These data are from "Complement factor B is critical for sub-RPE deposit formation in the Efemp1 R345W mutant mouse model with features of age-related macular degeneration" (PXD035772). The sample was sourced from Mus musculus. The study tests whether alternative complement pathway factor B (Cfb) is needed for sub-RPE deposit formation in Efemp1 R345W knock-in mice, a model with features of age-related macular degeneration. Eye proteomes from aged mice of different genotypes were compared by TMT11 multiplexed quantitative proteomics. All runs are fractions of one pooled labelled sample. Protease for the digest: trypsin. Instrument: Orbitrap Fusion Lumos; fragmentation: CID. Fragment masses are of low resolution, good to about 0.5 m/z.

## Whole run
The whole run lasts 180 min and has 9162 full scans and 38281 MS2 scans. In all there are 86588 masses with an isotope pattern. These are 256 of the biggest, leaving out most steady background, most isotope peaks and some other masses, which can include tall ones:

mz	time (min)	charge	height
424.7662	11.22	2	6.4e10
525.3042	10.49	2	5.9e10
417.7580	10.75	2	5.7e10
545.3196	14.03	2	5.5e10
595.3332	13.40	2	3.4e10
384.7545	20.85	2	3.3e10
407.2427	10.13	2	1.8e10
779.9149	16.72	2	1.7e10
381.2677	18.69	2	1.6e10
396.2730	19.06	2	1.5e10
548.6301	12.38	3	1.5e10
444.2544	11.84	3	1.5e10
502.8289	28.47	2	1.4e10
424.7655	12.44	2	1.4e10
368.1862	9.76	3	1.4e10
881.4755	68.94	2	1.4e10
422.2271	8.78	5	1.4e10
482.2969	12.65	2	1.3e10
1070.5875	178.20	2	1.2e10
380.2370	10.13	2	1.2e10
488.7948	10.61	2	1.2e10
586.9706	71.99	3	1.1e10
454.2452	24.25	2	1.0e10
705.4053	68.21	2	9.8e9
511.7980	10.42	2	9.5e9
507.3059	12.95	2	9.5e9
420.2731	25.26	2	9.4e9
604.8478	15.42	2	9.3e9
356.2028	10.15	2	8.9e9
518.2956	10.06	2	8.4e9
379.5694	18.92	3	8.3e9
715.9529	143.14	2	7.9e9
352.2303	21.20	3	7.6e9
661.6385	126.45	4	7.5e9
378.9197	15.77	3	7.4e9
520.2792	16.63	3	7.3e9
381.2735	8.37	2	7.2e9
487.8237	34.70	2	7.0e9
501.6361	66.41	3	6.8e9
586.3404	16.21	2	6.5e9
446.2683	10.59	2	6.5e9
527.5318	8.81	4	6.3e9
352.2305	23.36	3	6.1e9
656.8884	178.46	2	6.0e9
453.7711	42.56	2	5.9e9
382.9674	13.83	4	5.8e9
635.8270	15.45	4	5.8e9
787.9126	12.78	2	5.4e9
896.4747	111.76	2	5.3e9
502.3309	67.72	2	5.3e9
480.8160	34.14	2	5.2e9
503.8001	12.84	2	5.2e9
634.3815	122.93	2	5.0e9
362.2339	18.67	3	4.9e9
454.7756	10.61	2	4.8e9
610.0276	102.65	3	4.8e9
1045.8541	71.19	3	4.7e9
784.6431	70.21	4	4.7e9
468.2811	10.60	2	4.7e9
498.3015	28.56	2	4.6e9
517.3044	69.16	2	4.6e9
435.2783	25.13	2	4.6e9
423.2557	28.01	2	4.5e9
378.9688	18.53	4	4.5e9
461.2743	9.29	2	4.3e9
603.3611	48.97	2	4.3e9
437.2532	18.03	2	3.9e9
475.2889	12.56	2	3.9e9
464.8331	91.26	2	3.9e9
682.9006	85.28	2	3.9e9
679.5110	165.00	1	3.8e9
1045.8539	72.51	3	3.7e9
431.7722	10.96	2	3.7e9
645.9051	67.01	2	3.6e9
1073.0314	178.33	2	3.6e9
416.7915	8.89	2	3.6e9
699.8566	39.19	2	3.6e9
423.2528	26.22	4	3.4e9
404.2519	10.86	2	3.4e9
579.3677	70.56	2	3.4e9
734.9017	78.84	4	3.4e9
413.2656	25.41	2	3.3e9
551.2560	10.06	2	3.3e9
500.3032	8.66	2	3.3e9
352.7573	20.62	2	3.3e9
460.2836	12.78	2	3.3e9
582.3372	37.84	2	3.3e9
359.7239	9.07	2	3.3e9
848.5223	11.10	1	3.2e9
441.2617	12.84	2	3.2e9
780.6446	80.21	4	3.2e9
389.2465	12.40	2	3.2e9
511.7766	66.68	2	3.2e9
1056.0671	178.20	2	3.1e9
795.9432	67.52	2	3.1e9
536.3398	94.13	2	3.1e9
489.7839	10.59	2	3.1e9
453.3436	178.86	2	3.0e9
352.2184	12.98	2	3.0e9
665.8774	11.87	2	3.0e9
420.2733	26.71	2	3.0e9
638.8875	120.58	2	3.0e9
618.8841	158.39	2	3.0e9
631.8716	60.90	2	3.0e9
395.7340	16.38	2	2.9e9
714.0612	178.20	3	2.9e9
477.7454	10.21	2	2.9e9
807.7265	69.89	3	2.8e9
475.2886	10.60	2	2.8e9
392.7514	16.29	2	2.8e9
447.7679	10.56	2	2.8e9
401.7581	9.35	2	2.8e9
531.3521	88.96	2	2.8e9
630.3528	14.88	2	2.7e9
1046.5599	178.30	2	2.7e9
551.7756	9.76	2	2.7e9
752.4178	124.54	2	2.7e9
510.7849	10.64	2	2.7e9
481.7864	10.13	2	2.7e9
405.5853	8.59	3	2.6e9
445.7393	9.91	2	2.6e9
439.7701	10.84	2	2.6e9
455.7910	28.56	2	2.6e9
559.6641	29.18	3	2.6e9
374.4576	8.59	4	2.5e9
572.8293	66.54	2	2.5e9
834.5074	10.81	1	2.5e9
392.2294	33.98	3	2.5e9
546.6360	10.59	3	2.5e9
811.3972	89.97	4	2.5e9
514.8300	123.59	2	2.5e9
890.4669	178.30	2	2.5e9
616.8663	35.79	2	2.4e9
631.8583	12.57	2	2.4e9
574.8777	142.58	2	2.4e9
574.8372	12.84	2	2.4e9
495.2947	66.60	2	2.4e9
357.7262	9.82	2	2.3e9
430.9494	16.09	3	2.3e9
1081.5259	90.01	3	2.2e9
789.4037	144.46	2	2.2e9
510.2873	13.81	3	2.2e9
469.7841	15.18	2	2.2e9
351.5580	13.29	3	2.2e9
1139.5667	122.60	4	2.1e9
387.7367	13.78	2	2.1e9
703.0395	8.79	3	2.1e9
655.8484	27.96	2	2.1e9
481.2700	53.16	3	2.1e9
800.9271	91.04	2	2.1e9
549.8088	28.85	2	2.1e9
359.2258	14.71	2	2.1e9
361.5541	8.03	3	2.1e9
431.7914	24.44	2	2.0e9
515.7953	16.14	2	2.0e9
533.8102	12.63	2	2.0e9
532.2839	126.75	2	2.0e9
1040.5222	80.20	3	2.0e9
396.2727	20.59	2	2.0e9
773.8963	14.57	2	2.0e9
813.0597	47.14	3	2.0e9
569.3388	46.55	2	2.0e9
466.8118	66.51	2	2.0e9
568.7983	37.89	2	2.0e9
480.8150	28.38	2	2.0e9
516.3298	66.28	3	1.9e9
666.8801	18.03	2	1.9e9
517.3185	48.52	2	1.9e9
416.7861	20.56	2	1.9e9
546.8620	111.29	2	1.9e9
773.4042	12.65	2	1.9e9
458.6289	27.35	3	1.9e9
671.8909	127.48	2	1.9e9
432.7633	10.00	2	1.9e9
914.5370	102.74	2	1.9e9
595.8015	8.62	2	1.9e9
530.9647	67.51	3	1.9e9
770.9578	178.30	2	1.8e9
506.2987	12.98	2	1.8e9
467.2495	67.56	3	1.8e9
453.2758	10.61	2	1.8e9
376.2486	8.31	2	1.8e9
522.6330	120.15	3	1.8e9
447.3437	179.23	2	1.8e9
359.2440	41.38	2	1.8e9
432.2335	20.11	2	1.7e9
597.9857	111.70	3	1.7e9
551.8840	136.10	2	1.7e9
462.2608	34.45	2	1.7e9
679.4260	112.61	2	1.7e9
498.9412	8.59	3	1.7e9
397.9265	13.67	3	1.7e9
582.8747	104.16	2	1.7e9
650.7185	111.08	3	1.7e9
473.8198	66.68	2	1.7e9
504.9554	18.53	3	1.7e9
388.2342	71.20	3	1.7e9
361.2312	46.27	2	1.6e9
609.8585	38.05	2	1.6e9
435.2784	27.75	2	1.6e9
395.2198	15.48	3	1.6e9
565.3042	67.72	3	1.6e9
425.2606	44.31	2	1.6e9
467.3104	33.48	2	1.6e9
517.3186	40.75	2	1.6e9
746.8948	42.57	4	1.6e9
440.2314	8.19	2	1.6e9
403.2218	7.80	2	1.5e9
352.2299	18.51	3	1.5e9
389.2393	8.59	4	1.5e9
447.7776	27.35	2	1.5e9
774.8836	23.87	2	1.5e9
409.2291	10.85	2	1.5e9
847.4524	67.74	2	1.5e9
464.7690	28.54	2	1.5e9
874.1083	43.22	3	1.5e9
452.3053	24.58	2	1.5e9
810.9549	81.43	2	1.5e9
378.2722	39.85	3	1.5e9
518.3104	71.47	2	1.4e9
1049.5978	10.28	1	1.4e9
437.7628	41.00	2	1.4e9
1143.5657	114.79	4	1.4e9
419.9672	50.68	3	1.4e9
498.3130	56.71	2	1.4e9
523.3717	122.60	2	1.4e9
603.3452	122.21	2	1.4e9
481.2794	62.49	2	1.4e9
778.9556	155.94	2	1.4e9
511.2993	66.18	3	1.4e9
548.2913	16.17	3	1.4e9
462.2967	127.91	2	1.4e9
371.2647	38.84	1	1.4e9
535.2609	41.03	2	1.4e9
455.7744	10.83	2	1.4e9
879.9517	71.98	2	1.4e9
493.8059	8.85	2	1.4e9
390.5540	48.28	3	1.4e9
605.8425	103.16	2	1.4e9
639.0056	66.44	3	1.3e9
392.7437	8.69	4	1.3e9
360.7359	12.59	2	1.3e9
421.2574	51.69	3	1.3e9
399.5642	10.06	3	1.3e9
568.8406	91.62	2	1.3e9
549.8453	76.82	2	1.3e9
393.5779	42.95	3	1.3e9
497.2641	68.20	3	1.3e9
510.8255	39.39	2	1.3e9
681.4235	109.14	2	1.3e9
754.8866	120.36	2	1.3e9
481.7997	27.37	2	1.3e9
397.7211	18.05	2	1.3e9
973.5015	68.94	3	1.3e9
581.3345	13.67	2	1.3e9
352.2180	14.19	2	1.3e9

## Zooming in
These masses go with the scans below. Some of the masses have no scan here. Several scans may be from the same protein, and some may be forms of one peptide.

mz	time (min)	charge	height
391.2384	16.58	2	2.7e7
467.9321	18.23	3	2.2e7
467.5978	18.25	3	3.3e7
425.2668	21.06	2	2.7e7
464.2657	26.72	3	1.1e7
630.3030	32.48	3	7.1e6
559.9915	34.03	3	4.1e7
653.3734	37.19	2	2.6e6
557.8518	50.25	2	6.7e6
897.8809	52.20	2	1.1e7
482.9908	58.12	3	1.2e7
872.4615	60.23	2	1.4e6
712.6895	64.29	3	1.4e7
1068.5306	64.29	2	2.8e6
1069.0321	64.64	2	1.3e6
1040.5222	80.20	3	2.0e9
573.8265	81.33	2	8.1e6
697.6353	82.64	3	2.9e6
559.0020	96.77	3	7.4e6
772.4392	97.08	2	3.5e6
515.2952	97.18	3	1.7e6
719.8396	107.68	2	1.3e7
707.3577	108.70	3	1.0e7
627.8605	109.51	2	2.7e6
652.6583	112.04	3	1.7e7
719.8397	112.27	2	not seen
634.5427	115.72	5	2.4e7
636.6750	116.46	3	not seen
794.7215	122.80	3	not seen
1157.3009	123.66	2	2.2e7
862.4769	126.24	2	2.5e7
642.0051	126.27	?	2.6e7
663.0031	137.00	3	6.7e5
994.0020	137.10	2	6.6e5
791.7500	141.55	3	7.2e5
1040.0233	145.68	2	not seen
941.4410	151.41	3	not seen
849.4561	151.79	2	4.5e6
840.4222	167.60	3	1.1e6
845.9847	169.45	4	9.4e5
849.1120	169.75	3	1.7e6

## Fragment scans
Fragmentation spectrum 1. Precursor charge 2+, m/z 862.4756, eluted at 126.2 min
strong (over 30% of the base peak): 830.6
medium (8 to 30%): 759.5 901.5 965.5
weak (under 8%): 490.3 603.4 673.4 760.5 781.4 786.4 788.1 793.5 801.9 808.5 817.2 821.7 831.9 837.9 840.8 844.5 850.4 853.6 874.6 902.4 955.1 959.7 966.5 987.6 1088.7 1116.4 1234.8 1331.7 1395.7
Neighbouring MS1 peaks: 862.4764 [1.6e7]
Annotation:
603.4  y3
759.5  y5
874.6  y6
850.4  b5
965.5  b6
760.5  y5 isotope
966.5  b6 isotope
Peptide: [+229.1629]-VC[+57.0215]M[+15.9949]TLDGVLNK[+229.1629]
Estimated confidence: secure
Source protein: L-dopachrome tautomerase (Dct, P29812)

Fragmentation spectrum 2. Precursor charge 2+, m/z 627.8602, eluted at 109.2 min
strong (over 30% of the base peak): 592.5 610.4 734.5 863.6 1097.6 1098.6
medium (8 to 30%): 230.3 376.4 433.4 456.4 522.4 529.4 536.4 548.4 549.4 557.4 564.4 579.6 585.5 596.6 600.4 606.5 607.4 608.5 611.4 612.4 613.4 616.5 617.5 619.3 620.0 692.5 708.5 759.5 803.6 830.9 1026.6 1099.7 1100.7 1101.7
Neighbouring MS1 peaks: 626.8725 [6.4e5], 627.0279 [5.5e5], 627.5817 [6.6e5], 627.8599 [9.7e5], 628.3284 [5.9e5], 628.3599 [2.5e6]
Annotation:
610.4  y5
456.4  y8++
548.4  b3
611.4  y5 isotope
Peptide: [+229.1629]-NGFPLPQPR
Estimated confidence: uncertain
Source protein: Lactoperoxidase (Lpo, Q5SW46), if the peptide is right

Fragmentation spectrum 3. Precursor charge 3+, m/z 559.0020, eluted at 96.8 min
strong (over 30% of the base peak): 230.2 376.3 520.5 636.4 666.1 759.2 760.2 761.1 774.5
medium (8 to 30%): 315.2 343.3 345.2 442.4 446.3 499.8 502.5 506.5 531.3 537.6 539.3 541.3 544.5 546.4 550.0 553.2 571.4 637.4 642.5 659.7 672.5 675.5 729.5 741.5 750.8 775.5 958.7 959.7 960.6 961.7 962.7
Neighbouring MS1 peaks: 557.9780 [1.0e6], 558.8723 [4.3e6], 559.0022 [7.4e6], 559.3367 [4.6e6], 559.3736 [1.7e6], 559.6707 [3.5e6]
Annotation:
376.3  y1
539.3  y2
636.4  y3
502.5  y7++
666.1  y10++
345.2  b1
446.3  b2
672.5  b4
729.5  b5
442.4  b7++
520.5  b8++
774.5  y4-H2O
541.3  b3-H2O
531.3  a3
553.2  p-H2O+++
637.4  y3 isotope
Peptide: [+229.1629]-DTLLGPGRPYK[+229.1629]
Estimated confidence: secure
Source protein: L-dopachrome tautomerase (Dct, P29812)

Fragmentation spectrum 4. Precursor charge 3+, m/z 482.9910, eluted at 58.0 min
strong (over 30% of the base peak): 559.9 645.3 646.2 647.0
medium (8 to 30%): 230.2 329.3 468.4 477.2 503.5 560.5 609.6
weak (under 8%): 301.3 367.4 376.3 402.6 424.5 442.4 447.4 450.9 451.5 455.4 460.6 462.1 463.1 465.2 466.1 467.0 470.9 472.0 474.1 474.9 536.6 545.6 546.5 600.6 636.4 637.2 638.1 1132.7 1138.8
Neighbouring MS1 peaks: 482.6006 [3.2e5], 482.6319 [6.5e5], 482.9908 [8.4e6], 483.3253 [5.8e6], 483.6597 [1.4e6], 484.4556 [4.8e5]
Annotation:
376.3  y1
503.5  y5++
559.9  y6++
329.3  b1
442.4  b2
600.6  b4
536.6  b6++
301.3  a1
477.2  p-H2O+++
Peptide: [+229.1629]-VIGTNK[+229.1629]K[+229.1629]
Estimated confidence: secure
Source protein: Transforming growth factor-beta-induced protein ig-h3 (Tgfbi, P82198)

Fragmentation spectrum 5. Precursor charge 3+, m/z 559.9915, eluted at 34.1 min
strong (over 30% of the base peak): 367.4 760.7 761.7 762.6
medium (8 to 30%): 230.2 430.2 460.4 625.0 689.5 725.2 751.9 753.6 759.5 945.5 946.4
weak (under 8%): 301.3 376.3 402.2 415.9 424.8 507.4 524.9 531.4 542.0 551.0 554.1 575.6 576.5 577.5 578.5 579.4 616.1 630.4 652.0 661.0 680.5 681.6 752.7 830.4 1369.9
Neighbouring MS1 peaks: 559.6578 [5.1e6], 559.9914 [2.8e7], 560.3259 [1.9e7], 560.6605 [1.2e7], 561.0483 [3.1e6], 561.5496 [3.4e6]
Annotation:
376.3  y1
367.4  y2++
424.8  y3++
460.4  y4++
524.9  y5++
625.0  y7++
689.5  y8++
301.3  b1
430.2  b2
630.4  b4
759.5  b5
830.4  b6
945.5  b7
652.0  b8++
616.1  y7-H2O++
531.4  a3
554.1  p-H2O+++
946.4  b7 isotope
Peptide: [+229.1629]-AEQ[+0.9840]AEADK[+229.1629]K[+229.1629]
Estimated confidence: probable
Source protein: Tropomyosin alpha-1 chain (Tpm1, P58771) (or a close relative)

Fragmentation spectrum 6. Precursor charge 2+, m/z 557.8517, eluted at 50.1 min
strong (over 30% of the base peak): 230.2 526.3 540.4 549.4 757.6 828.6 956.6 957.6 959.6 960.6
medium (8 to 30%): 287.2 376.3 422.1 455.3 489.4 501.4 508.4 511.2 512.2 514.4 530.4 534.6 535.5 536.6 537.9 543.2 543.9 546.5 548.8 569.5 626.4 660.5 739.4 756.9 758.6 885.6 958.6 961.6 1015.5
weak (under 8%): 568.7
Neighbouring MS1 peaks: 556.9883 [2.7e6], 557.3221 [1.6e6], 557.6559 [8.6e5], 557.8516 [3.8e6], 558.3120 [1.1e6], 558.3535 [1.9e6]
Annotation:
376.3  y1
489.4  y2
660.5  y4
828.6  y6
287.2  b1
455.3  b3
626.4  b5
739.4  b6
548.8  p-H2O++
Peptide: [+229.1629]-GPAGNLK[+229.1629]
Estimated confidence: secure
Source protein: Isoform 2 of Ubiquitin carboxyl-terminal hydrolase 47 (Usp47, Q8BY87-2) (or a close relative)

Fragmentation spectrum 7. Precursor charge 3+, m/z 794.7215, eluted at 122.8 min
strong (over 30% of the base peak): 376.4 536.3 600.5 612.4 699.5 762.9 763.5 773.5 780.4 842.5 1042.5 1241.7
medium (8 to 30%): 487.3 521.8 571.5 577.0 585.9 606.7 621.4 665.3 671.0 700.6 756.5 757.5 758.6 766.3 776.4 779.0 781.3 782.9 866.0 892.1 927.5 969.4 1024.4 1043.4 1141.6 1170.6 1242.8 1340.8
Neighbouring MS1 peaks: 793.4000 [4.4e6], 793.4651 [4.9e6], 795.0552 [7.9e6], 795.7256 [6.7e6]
Annotation:
376.4  y1
536.3  y2
665.3  y3
780.4  y4
927.5  y5
1042.5  y6
521.8  y6++
1141.6  y7
571.5  y7++
842.5  y13++
892.1  y14++
487.3  b3
600.5  b4
699.5  b5
756.5  b6
1170.6  b10
585.9  b10++
1241.7  b11
621.4  b11++
1340.8  b12
671.0  b12++
1024.4  y6-H2O
577.0  b10-H2O++
612.4  b11-H2O++
700.6  b5 isotope
781.3  y4 isotope
1043.4  y6 isotope
1242.8  b11 isotope
Peptide: [+229.1629]-SGIIVGPDDSAVDM[+15.9949]DEC[+57.0215]K[+229.1629]
Estimated confidence: secure
Source protein: Fibrillin-1 (Fbn1, Q61554)

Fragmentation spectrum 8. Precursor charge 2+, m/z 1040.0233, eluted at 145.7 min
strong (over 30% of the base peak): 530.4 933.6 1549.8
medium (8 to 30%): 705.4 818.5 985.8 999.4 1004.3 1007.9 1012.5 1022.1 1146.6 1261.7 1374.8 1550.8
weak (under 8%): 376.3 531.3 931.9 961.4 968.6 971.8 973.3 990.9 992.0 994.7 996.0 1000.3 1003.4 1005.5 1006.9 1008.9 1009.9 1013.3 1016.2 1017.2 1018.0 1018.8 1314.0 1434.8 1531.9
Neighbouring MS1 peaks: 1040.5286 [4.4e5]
Annotation:
376.3  y1
530.4  y3
1146.6  y8
1261.7  y9
1374.8  y10
705.4  b4
818.5  b5
933.6  b6
1434.8  b10
1549.8  b11
1531.9  b11-H2O
531.3  y3 isotope
1550.8  b11 isotope
Peptide: [+229.1629]-TC[+57.0215]VDIN[+0.9840]EC[+57.0215]VLDPGK[+229.1629]
Estimated confidence: secure
Source protein: Fibrillin-1 (Fbn1, Q61554)

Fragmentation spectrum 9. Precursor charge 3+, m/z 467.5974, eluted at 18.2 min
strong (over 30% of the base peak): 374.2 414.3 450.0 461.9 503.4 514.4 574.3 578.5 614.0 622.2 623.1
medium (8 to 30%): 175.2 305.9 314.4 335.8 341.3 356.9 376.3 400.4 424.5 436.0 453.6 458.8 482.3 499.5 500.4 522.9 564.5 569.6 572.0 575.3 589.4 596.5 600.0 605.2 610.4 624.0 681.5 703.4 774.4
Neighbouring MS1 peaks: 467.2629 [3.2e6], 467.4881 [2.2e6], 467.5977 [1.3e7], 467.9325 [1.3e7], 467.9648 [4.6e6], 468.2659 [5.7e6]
Annotation:
175.2  y1
374.2  y3
503.4  y4
574.3  y5
703.4  y6
774.4  y7
314.4  b3++
414.3  b5++
450.0  b6++
514.4  b7++
578.5  b8++
614.0  b9++
482.3  b2-NH3
610.4  b3-NH3
681.5  b4-NH3
569.6  b8-H2O++
499.5  b2 or y9-H2O++
461.9  p-H2O+++
575.3  y5 isotope
Peptide: [+229.1629]-RLQAEAEQAR
Estimated confidence: secure
Source protein: Laminin subunit beta-3 (Lamb3, Q61087)

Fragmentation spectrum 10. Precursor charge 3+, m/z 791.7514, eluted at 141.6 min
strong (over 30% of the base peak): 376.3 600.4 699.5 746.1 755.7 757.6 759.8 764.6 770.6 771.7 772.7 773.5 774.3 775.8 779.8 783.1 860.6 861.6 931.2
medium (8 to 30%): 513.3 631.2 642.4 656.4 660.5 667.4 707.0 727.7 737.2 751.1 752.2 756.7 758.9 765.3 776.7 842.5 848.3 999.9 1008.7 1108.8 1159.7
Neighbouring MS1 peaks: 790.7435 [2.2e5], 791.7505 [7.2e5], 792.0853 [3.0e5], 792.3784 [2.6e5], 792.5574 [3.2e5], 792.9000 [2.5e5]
Annotation:
376.3  y1
513.3  y2
600.4  y3
699.5  y4
770.6  y5
757.6  y12++
660.5  b4
773.5  b5
860.6  b6
1159.7  b9
746.1  b12++
931.2  b16++
999.9  b17++
642.4  b4-H2O
842.5  b6-H2O
737.2  b12-H2O++
771.7  y5 isotope
861.6  b6 isotope
Peptide: [+229.1629]-DSEVLSPMADESLAVSHK[+229.1629]
Estimated confidence: secure
Source protein: Ankyrin-2 (Ank2, Q8C8R3)

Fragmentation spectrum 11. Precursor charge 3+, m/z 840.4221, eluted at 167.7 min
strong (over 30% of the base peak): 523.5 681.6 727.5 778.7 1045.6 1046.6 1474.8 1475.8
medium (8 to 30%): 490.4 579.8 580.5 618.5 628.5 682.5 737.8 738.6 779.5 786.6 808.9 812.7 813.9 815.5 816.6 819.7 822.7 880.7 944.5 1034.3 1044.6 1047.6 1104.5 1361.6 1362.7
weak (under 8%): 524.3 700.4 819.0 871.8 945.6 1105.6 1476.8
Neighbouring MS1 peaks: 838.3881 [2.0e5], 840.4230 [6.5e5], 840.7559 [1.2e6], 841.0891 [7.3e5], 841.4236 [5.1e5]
Annotation:
490.4  y3
618.5  y4
1045.6  y8
523.5  y8++
579.8  y9++
700.4  b4
815.5  b5
944.5  b6
1104.5  b7
1361.6  b9
681.6  b9++
1474.8  b10
737.8  b10++
786.6  b11++
871.8  b13++
945.6  b6 isotope
1046.6  y8 isotope
1105.6  b7 isotope
1362.7  b9 isotope
1475.8  b10 isotope
Peptide: [+229.1629]-LEDIDEC[+57.0215]QELPGLC[+57.0215]QGGK[+229.1629]
Estimated confidence: secure
Source protein: Fibrillin-1 (Fbn1, Q61554)

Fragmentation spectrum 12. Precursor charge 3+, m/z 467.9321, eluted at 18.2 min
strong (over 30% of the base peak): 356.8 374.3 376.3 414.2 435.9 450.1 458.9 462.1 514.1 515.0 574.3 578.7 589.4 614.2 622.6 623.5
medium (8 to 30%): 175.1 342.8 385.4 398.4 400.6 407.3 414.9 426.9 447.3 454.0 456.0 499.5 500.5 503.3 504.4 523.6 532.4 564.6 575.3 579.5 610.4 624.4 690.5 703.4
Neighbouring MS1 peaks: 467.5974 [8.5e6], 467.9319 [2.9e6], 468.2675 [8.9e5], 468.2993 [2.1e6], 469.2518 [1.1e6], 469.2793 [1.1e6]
Annotation:
175.1  y1
374.3  y3
503.3  y4
574.3  y5
703.4  y6
414.2  b5++
450.1  b6++
514.1  b7++
578.7  b8++
614.2  b9++
610.4  b3-NH3
499.5  b2 or y9-H2O++
Peptide: [+229.1629]-RLQAEAEQAR picked at isotope +1
Estimated confidence: secure
Source protein: Laminin subunit beta-3 (Lamb3, Q61087)

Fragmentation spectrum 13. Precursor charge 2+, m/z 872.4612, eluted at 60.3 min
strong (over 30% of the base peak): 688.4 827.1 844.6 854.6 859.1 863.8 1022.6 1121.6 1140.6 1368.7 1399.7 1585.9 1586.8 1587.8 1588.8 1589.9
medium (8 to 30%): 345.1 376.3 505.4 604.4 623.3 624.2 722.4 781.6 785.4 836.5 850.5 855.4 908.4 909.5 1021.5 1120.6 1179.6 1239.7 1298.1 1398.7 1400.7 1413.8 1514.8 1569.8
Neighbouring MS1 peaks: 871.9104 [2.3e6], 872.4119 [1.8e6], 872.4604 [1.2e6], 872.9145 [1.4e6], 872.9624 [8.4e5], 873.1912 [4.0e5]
Annotation:
376.3  y1
505.4  y2
604.4  y3
1413.8  y10
1140.6  b8
1239.7  b9
1368.7  b10
863.8  p-H2O++
Peptide: [+229.1629]-TTSNNTYEVEK[+229.1629]
Estimated confidence: probable
Source protein: DNA-directed RNA polymerase subunit (Polr3a, B2RXC6)

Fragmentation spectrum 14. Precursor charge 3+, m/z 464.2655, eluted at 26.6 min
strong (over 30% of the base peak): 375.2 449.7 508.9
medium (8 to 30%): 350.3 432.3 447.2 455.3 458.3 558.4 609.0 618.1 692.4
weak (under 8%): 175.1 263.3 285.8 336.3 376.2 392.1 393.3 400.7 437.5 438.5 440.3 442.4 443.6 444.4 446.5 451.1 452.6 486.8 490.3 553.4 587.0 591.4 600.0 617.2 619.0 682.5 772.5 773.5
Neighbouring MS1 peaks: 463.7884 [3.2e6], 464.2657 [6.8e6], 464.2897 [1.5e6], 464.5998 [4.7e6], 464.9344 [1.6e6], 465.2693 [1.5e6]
Annotation:
175.1  y1
375.2  y3
490.3  y4
591.4  y5
692.4  y6
285.8  b3++
350.3  b4++
508.9  b7++
558.4  b8++
609.0  b9++
440.3  b2-NH3
553.4  b3-NH3
682.5  b4-NH3
458.3  p-H2O+++
376.2  y3 isotope
Peptide: [+229.1629]-RAIETTDVTR
Estimated confidence: secure
Source protein: Isoform 2 of Ubiquitin carboxyl-terminal hydrolase 47 (Usp47, Q8BY87-2) (or a close relative)

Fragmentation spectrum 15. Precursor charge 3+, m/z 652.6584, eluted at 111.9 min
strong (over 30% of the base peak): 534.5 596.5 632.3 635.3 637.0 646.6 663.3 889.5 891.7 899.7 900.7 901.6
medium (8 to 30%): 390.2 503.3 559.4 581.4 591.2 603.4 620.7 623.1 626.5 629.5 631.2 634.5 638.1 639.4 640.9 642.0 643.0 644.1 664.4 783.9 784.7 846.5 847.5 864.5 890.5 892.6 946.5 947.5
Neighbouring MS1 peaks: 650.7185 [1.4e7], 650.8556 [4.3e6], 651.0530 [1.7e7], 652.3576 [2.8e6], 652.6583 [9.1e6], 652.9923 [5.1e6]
Annotation:
534.5  y10++
783.9  y14++
390.2  b1
503.3  b2
889.5  b5
946.5  b6
591.2  b8++
891.7  b14++
559.4  y5-NH3
635.3  a3
663.3  y6 or b3
890.5  b5 isotope
Peptide: [+229.1629]-C[+57.0215]LC[+57.0215]PEGFSLSSTGRR
Estimated confidence: probable
Source protein: Fibrillin-1 (Fbn1, Q61554)

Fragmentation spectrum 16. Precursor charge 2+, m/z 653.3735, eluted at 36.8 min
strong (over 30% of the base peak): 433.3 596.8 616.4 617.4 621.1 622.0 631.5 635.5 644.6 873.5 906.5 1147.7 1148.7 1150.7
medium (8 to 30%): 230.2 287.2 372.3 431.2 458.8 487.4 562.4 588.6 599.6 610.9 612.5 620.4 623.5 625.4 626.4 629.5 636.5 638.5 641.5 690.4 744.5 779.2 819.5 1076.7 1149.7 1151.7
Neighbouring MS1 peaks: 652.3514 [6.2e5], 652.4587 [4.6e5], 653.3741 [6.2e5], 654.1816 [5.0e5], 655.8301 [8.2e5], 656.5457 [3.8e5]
Annotation:
433.3  y2
562.4  y3
690.4  y4
819.5  y5
906.5  y6
287.2  b1
487.4  b3
616.4  b4
744.5  b5
873.5  b6
372.3  a2
644.6  p-H2O++
Peptide: [+229.1629]-GISEQEGK[+229.1629]
Estimated confidence: secure
Source protein: Adenylate cyclase type 8 (Adcy8, P97490)

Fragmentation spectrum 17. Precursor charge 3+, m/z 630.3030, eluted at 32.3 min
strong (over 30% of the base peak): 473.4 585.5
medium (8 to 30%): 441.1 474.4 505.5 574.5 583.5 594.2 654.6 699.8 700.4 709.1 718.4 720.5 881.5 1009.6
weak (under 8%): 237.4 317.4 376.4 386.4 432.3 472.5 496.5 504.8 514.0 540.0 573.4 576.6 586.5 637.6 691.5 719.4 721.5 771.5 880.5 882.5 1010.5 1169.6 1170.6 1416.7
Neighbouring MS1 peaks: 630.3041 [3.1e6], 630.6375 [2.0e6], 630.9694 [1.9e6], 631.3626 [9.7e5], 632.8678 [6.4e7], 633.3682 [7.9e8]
Annotation:
376.4  y1
473.4  y2
237.4  y2++
317.4  y3++
720.5  y4
880.5  y5
504.8  y6++
574.5  b3
718.4  b5
881.5  b6
1009.6  b7
505.5  b7++
1169.6  b8
585.5  b8++
1416.7  b10
709.1  b10++
700.4  b5-H2O
432.3  b6-H2O++
576.6  b8-H2O++
699.8  b10-H2O++
441.1  y5++ or b6++
474.4  y2 isotope
719.4  b5 isotope
721.5  y4 isotope
882.5  b6 isotope
1010.5  b7 isotope
1170.6  b8 isotope
Peptide: [+229.1629]-NTEGSYQC[+57.0215]SC[+57.0215]PK[+229.1629]
Estimated confidence: secure
Source protein: Fibrillin-1 (Fbn1, Q61554)

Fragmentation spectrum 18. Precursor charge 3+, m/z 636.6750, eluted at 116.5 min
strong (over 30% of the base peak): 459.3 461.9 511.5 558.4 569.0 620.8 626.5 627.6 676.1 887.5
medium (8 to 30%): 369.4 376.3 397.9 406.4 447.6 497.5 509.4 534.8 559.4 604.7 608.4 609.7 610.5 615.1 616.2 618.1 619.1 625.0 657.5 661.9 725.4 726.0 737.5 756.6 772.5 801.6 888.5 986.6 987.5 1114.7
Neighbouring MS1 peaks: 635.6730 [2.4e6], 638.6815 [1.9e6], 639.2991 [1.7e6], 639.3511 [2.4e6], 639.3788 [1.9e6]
Annotation:
459.3  y4
558.4  y5
657.5  y6
772.5  y7
887.5  y8
986.6  y9
1114.7  y10
509.4  b3
608.4  b4
737.5  b5
369.4  b5++
397.9  b6++
461.9  b7++
511.5  b8++
569.0  b9++
626.5  b10++
676.1  b11++
725.4  b12++
559.4  y5 isotope
888.5  y8 isotope
987.5  y9 isotope
Peptide: [+229.1629]-AHAVEGQVDDVVGNLR
Estimated confidence: secure
Source protein: Laminin subunit beta-3 (Lamb3, Q61087)

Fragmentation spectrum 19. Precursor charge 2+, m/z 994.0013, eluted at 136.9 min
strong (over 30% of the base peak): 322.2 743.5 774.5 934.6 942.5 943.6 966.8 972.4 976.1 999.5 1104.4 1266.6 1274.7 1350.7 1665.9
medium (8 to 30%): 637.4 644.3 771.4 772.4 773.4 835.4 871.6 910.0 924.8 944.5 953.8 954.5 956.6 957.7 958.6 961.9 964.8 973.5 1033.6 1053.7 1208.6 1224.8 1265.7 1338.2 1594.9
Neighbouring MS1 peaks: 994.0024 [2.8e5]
Annotation:
322.2  y2
637.4  y5
954.5  y8
1053.7  y9
1594.9  y14
835.4  b5
934.6  b6
1033.6  b7
1350.7  b10
1665.9  b13
Peptide: [+229.1629]-YAQNEVVTTDSLDFR
Estimated confidence: probable
Source protein: Adipocyte enhancer-binding protein 1 (Aebp1, Q640N1)

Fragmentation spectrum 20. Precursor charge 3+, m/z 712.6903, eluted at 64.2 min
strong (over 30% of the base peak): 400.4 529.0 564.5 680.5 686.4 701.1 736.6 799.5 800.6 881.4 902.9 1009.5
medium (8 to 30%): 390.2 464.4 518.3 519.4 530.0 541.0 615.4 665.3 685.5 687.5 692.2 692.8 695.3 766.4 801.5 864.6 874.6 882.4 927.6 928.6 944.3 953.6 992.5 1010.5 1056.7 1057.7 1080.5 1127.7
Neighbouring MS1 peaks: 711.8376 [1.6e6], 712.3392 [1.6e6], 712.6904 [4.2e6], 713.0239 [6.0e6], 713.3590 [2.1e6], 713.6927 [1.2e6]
Annotation:
390.2  y4
518.3  y5
665.3  y6
766.4  y7
881.4  y8
1009.5  y9
1080.5  y10
541.0  y10++
615.4  b4
686.4  b5
799.5  b6
400.4  b6++
927.6  b7
464.4  b7++
1056.7  b8
529.0  b8++
1127.7  b9
564.5  b9++
736.6  b12++
902.9  b15++
992.5  y9-NH3
687.5  b5 isotope
882.4  y8 isotope
928.6  b7 isotope
1010.5  y9 isotope
1057.7  b8 isotope
Peptide: [+229.1629]-QGTVALQEAQDTM[+15.9949]QGTGR
Estimated confidence: secure
Source protein: Laminin subunit beta-3 (Lamb3, Q61087)

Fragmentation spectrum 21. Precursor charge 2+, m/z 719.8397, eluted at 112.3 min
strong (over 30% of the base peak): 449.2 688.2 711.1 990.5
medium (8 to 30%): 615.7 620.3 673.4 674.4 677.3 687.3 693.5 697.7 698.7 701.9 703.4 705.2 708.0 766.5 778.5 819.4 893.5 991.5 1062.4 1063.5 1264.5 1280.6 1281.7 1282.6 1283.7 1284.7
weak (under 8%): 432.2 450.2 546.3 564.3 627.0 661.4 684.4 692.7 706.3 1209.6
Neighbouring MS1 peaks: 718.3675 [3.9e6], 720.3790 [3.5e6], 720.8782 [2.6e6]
Annotation:
449.2  y3
564.3  y4
661.4  y5
819.4  y7
1062.4  y9
620.3  b3
778.5  b5
990.5  b7
1264.5  b9
432.2  y3-NH3
546.3  y4-H2O
703.4  b4-H2O
711.1  p-H2O++
450.2  y3 isotope
991.5  b7 isotope
Peptide: [+229.1629]-FGWTGPDC[+57.0215]NR
Estimated confidence: secure
Source protein: L-dopachrome tautomerase (Dct, P29812)

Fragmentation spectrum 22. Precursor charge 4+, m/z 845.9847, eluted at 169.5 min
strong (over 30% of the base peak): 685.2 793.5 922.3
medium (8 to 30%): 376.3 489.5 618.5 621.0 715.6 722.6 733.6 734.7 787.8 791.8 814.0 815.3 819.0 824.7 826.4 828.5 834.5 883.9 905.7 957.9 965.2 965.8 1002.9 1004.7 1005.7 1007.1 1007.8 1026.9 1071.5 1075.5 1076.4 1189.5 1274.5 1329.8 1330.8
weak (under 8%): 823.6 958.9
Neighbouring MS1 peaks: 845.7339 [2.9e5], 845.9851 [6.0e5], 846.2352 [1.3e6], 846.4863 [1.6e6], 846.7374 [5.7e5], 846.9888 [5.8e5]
Annotation:
376.3  y1
489.5  y2
618.5  y3
733.6  y4
834.5  y5
905.7  y6
1004.7  y7
1329.8  y10
957.9  y13++
1007.1  y14++
1071.5  y15++
823.6  b5
621.0  b8++
734.7  b10++
791.8  b11++
1026.9  b13++
1075.5  b14++
1189.5  b16++
793.5  b16+++
826.4  b17+++
1274.5  b18++
883.9  b19+++
922.3  b20+++
965.2  b21+++
1002.9  b22+++
715.6  y4-H2O
685.2  b9++ or b13+++
1005.7  y7 isotope
1330.8  y10 isotope
Peptide: [+229.1629]-RIPINC[+57.0215]EQQVNLK[+229.1629]PIDVATDEIK[+229.1629]
Estimated confidence: secure
Source protein: Dedicator of cytokinesis protein 11 (Dock11, A2AF47)

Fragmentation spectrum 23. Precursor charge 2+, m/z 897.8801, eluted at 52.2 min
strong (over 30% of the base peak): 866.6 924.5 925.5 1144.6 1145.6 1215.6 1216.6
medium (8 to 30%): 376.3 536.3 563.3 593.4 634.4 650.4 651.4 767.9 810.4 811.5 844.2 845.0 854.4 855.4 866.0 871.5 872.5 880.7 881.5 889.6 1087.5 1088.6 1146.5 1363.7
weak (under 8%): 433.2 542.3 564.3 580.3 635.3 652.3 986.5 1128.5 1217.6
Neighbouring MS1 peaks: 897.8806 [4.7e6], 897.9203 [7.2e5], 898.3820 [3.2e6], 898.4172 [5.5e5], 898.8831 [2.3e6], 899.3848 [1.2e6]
Annotation:
376.3  y1
536.3  y2
593.4  y3
650.4  y4
810.4  y5
924.5  y6
1087.5  y7
1144.6  y8
1215.6  y9
433.2  b4
580.3  b5
651.4  b6
871.5  b8
1145.6  b10
563.3  b5-NH3
634.4  b6-NH3
854.4  b8-NH3
1128.5  b10-NH3
652.3  b6 isotope
1146.5  b10 isotope
Peptide: C[+57.0215]TGNFAGYNC[+57.0215]GGC[+57.0215]K[+229.1629]
Estimated confidence: secure
Source protein: L-dopachrome tautomerase (Dct, P29812)

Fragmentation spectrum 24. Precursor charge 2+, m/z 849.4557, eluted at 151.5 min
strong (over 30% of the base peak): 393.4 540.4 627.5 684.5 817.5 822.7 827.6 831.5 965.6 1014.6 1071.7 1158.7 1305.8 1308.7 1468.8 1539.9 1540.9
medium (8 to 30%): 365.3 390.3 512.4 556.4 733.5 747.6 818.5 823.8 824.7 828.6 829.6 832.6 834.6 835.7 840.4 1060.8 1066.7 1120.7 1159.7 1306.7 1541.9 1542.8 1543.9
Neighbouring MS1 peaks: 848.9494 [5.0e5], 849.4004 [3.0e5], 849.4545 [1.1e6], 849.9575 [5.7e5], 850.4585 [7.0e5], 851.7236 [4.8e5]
Annotation:
390.3  y3
733.5  y6
1014.6  y9
1071.7  y10
1158.7  y11
1305.8  y12
393.4  b1
540.4  b2
627.5  b3
684.5  b4
965.6  b7
1066.7  b8
1308.7  b10
834.6  b6-H2O
365.3  a1
512.4  a2
840.4  p-H2O++
1159.7  y11 isotope
1306.7  y12 isotope
Peptide: [+229.1629]-YFSGPAITLENTR
Estimated confidence: secure
Source protein: Ubiquitin conjugation factor E4 B (Ube4b, Q9ES00)

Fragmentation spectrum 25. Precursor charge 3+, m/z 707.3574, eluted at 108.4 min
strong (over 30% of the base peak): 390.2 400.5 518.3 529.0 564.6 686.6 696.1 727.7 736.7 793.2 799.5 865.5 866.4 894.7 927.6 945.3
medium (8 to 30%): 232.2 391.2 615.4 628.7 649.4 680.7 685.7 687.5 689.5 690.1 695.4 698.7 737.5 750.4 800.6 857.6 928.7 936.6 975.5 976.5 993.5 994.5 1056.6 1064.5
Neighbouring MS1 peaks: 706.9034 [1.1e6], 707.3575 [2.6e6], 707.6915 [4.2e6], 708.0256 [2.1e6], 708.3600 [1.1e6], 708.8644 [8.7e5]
Against scan 20, the neutral mass is about 16.00 Da lighter. The peaks in common include that scan's b6, b7, b8, b8++, b9++, b12++, y4 and y5. Shifted by that mass, divided by the ion's charge: scan 20's b15++ to 894.7, y6 to 649.4, y7 to 750.4, y8 to 865.5, y9 to 993.5.
Annotation:
232.2  y2
390.2  y4
518.3  y5
649.4  y6
750.4  y7
865.5  y8
993.5  y9
1064.5  y10
615.4  b4
799.5  b6
927.6  b7
1056.6  b8
529.0  b8++
564.6  b9++
628.7  b10++
685.7  b11++
736.7  b12++
894.7  b15++
945.3  b16++
727.7  b12-H2O++
391.2  y4 isotope
800.6  b6 isotope
928.7  b7 isotope
994.5  y9 isotope
Peptide: [+229.1629]-QGTVALQEAQDTMQGTGR
Estimated confidence: secure
Source protein: Laminin subunit beta-3 (Lamb3, Q61087)

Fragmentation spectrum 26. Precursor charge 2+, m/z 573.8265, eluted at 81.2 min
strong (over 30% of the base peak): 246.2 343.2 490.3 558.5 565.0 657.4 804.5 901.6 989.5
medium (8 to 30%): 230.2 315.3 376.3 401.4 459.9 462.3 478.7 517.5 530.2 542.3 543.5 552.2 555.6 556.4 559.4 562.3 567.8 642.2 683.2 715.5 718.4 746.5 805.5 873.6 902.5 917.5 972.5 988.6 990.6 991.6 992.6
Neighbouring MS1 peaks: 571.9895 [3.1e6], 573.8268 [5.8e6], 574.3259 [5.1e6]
Annotation:
246.2  y2
657.4  y6
804.5  y7
343.2  b1
490.3  b2
715.5  b4
901.6  b6
972.5  b7
542.3  y5-H2O
315.3  a1
462.3  a2
873.6  a6
565.0  p-H2O++
805.5  y7 isotope
902.5  b6 isotope
Peptide: [+229.1629]-LFPQGEAR
Estimated confidence: probable
Source protein: Nestin (Nes, Q6P5H2)

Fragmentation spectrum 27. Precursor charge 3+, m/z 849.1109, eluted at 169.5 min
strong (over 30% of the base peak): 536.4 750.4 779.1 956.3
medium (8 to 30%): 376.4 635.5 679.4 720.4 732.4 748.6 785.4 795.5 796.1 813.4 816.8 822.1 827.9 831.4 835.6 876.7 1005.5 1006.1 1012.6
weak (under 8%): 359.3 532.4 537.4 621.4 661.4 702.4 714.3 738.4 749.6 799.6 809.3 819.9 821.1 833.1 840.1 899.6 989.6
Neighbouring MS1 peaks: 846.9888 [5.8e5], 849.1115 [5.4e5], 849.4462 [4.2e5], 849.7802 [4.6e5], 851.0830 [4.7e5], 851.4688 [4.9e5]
Annotation:
376.4  y1
536.4  y2
635.5  y3
748.6  y4
876.7  y5
989.6  y6
359.3  b1
1012.6  b8
679.4  b11++
779.1  b13++
835.6  b14++
899.6  b15++
956.3  b16++
1005.5  b17++
537.4  y2 isotope
749.6  y4 isotope
Peptide: [+229.1629]-EPSSGPEVSEEQALQLVC[+57.0215]K[+229.1629]
Estimated confidence: secure
Source protein: Ubiquitin conjugation factor E4 B (Ube4b, Q9ES00)

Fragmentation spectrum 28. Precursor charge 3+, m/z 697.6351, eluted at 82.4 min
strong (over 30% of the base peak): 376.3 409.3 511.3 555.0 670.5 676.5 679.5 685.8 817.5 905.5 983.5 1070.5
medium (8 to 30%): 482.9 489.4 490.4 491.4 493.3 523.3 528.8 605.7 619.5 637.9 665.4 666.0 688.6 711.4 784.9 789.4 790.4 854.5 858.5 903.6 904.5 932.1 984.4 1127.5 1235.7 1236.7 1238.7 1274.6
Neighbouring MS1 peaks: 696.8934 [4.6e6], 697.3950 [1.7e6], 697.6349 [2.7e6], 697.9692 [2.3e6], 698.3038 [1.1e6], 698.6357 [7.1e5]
Annotation:
376.3  y1
523.3  y2
817.5  y4
409.3  y4++
482.9  y5++
511.3  y6++
555.0  y7++
619.5  y8++
854.5  b5
983.5  b6
1070.5  b7
1127.5  b8
1274.6  b9
637.9  b9++
858.5  b12++
784.9  b11++ or y11-H2O++
984.4  b6 isotope
Peptide: [+229.1629]-C[+57.0215]DEGYESGFMM[+31.9898]M[+15.9949]K[+229.1629]
Estimated confidence: favoured
Competing matches: [+229.1629]-C[+57.0215]DEGYESGFM[+15.9949]M[+31.9898]MK[+229.1629], outside chance; [+229.1629]-C[+57.0215]DEGYESGFM[+15.9949]MM[+31.9898]K[+229.1629], outside chance
Source protein: Fibrillin-1 (Fbn1, Q61554)

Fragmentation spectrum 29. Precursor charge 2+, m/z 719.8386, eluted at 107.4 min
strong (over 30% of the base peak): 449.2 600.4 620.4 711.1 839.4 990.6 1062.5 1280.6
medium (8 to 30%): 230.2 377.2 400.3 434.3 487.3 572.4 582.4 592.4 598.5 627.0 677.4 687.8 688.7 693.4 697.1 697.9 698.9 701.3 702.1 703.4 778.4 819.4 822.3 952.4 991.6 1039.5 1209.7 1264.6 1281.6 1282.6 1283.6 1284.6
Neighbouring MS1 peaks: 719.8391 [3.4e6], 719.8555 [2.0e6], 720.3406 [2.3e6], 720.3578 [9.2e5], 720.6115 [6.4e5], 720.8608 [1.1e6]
Same precursor as scan 21, but 5 min earlier. Recurring here: that scan's b3, b5, b7, b9, y3, y7 and y9.
Annotation:
449.2  y3
819.4  y7
1062.5  y9
377.2  b1
434.3  b2
620.4  b3
778.4  b5
990.6  b7
1264.6  b9
701.3  y6-NH3
703.4  b4-H2O
592.4  a3
693.4  a4
711.1  p-H2O++
991.6  b7 isotope
Peptide: [+229.1629]-FGWTGPDC[+57.0215]NR
Estimated confidence: secure
Source protein: L-dopachrome tautomerase (Dct, P29812)

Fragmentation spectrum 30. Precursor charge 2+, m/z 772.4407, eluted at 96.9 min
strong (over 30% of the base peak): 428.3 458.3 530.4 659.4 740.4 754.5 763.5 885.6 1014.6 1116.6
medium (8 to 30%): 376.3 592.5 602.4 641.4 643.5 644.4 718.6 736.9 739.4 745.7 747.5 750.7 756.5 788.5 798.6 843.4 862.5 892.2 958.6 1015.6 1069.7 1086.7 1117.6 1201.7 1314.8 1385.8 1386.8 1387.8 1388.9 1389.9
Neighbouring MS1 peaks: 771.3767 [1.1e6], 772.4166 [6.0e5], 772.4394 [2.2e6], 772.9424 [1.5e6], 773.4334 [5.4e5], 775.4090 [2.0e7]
Annotation:
376.3  y1
530.4  y3
659.4  y4
788.5  y5
958.6  y7
1086.7  y8
1201.7  y9
458.3  b2
643.5  b4
756.5  b5
885.6  b6
1014.6  b7
641.4  y4-H2O
1069.7  y8-NH3
592.5  y9-H2O++
739.4  b5-NH3
763.5  p-H2O++
1015.6  b7 isotope
Peptide: [+229.1629]-IDQGLEEPGK[+229.1629]
Estimated confidence: secure
Source protein: Nestin (Nes, Q6P5H2)

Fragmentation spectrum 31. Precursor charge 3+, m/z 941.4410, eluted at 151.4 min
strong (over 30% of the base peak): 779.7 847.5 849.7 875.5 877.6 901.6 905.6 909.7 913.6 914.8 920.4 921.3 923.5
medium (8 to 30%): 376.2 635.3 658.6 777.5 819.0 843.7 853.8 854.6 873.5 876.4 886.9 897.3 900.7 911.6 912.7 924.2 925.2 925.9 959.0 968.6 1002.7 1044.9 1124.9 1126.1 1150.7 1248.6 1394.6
Annotation:
376.2  y1
849.7  y6
1394.6  y11
658.6  b10++
779.7  b12++
843.7  b13++
901.6  b14++
959.0  b15++
1044.9  b18++
1150.7  b20++
1248.6  y10-NH3
Peptide: [+229.1629]-LDW[+3.9949]GDDHDGALEEDDGGGLVM[+15.9949]K[+229.1629]
Estimated confidence: favoured
Source protein: DmX-like protein 2 (Dmxl2, Q8BPN8), if the peptide is right

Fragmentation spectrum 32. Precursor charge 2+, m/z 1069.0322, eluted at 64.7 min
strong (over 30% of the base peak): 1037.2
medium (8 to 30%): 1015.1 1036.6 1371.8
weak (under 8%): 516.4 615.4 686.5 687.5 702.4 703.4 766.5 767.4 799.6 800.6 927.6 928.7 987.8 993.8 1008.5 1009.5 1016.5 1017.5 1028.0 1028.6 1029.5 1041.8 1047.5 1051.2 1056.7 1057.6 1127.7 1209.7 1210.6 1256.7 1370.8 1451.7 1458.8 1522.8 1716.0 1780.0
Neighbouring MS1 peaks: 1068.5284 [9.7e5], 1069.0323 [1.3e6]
Annotation:
766.5  y7
516.4  b3
615.4  b4
686.5  b5
799.6  b6
927.6  b7
1127.7  b9
1370.8  b11
1028.6  a8
687.5  b5 isotope
767.4  y7 isotope
928.7  b7 isotope
Peptide: [+229.1629]-QGTVALQEAQDTM[+15.9949]QGTGR picked at isotope +1
Estimated confidence: probable
Source protein: Laminin subunit beta-3 (Lamb3, Q61087)

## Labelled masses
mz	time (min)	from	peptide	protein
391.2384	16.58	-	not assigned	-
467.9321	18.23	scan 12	[+229.1629]-RLQAEAEQAR picked at isotope +1	Lamb3
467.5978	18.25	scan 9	[+229.1629]-RLQAEAEQAR	Lamb3
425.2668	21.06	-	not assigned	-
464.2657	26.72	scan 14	[+229.1629]-RAIETTDVTR	Usp47 (or a close relative)
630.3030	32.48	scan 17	[+229.1629]-NTEGSYQC[+57.0215]SC[+57.0215]PK[+229.1629]	Fbn1
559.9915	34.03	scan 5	[+229.1629]-AEQ[+0.9840]AEADK[+229.1629]K[+229.1629]	Tpm1 (or a close relative)
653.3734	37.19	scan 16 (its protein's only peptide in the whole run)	[+229.1629]-GISEQEGK[+229.1629]	Adcy8 (rests on one peptide)
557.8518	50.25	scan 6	[+229.1629]-GPAGNLK[+229.1629]	Usp47 (or a close relative)
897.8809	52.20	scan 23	C[+57.0215]TGNFAGYNC[+57.0215]GGC[+57.0215]K[+229.1629]	Dct
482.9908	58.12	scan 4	[+229.1629]-VIGTNK[+229.1629]K[+229.1629]	Tgfbi
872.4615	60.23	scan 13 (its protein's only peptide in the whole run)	[+229.1629]-TTSNNTYEVEK[+229.1629]	Polr3a (rests on one peptide)
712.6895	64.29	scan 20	[+229.1629]-QGTVALQEAQDTM[+15.9949]QGTGR	Lamb3
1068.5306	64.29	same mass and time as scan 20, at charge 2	[+229.1629]-QGTVALQEAQDTM[+15.9949]QGTGR	Lamb3
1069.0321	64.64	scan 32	[+229.1629]-QGTVALQEAQDTM[+15.9949]QGTGR picked at isotope +1	Lamb3
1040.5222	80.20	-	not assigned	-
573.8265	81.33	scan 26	[+229.1629]-LFPQGEAR	Nes
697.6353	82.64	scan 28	[+229.1629]-C[+57.0215]DEGYESGFMM[+31.9898]M[+15.9949]K[+229.1629] (site uncertain)	Fbn1
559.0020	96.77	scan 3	[+229.1629]-DTLLGPGRPYK[+229.1629]	Dct
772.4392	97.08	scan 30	[+229.1629]-IDQGLEEPGK[+229.1629]	Nes
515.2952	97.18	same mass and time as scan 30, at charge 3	[+229.1629]-IDQGLEEPGK[+229.1629]	Nes
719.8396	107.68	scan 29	[+229.1629]-FGWTGPDC[+57.0215]NR	Dct
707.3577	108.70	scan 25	[+229.1629]-QGTVALQEAQDTMQGTGR	Lamb3
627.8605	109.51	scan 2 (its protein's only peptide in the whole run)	[+229.1629]-NGFPLPQPR (uncertain)	Lpo, if the peptide is right (rests on one peptide)
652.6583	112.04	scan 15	[+229.1629]-C[+57.0215]LC[+57.0215]PEGFSLSSTGRR	Fbn1
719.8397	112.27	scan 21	[+229.1629]-FGWTGPDC[+57.0215]NR	Dct
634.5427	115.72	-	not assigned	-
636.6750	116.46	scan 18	[+229.1629]-AHAVEGQVDDVVGNLR	Lamb3
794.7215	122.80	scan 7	[+229.1629]-SGIIVGPDDSAVDM[+15.9949]DEC[+57.0215]K[+229.1629]	Fbn1
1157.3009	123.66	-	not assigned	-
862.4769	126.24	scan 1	[+229.1629]-VC[+57.0215]M[+15.9949]TLDGVLNK[+229.1629]	Dct
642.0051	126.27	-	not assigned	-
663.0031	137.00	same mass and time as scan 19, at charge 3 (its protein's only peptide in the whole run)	[+229.1629]-YAQNEVVTTDSLDFR	Aebp1 (rests on one peptide)
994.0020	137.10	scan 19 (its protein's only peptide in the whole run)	[+229.1629]-YAQNEVVTTDSLDFR	Aebp1 (rests on one peptide)
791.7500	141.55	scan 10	[+229.1629]-DSEVLSPMADESLAVSHK[+229.1629]	Ank2
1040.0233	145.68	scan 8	[+229.1629]-TC[+57.0215]VDIN[+0.9840]EC[+57.0215]VLDPGK[+229.1629]	Fbn1
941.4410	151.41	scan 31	[+229.1629]-LDW[+3.9949]GDDHDGALEEDDGGGLVM[+15.9949]K[+229.1629] (uncertain)	Dmxl2, if the peptide is right
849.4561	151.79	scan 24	[+229.1629]-YFSGPAITLENTR	Ube4b
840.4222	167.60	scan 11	[+229.1629]-LEDIDEC[+57.0215]QELPGLC[+57.0215]QGGK[+229.1629]	Fbn1
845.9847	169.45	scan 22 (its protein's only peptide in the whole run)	[+229.1629]-RIPINC[+57.0215]EQQVNLK[+229.1629]PIDVATDEIK[+229.1629]	Dock11 (rests on one peptide)
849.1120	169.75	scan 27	[+229.1629]-EPSSGPEVSEEQALQLVC[+57.0215]K[+229.1629]	Ube4b

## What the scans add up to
- Scans 1, 3, 21, 23 and 29: 4 peptides of L-dopachrome tautomerase (Dct, P29812). These scans cover residues 28-38, 97-120 and 195-205 of its 517 residues.
- Scans 6 and 14: 2 peptides of Isoform 2 of Ubiquitin carboxyl-terminal hydrolase 47 (Usp47, Q8BY87-2). These scans cover residues 229-238 and 841-847 of its 1356 residues. Each could also come from a close relative.
- Scans 7, 8, 11, 15, 17 and 28: 6 peptides of Fibrillin-1 (Fbn1, Q61554). These scans cover residues 1099-1111, 1606-1623, 1972-1985, 2040-2054, 2117-2134 and 2463-2474 of its 2873 residues.
- Scans 9, 12, 18, 20, 25 and 32: 3 peptides of Laminin subunit beta-3 (Lamb3, Q61087). These scans cover residues 957-966 and 969-1002 of its 1168 residues.
- Scans 24 and 27: 2 peptides of Ubiquitin conjugation factor E4 B (Ube4b, Q9ES00). These scans cover residues 146-164 and 482-494 of its 1173 residues.
- Scans 26 and 30: 2 peptides of Nestin (Nes, Q6P5H2). These scans cover residues 1390-1399 and 1576-1583 of its 1864 residues.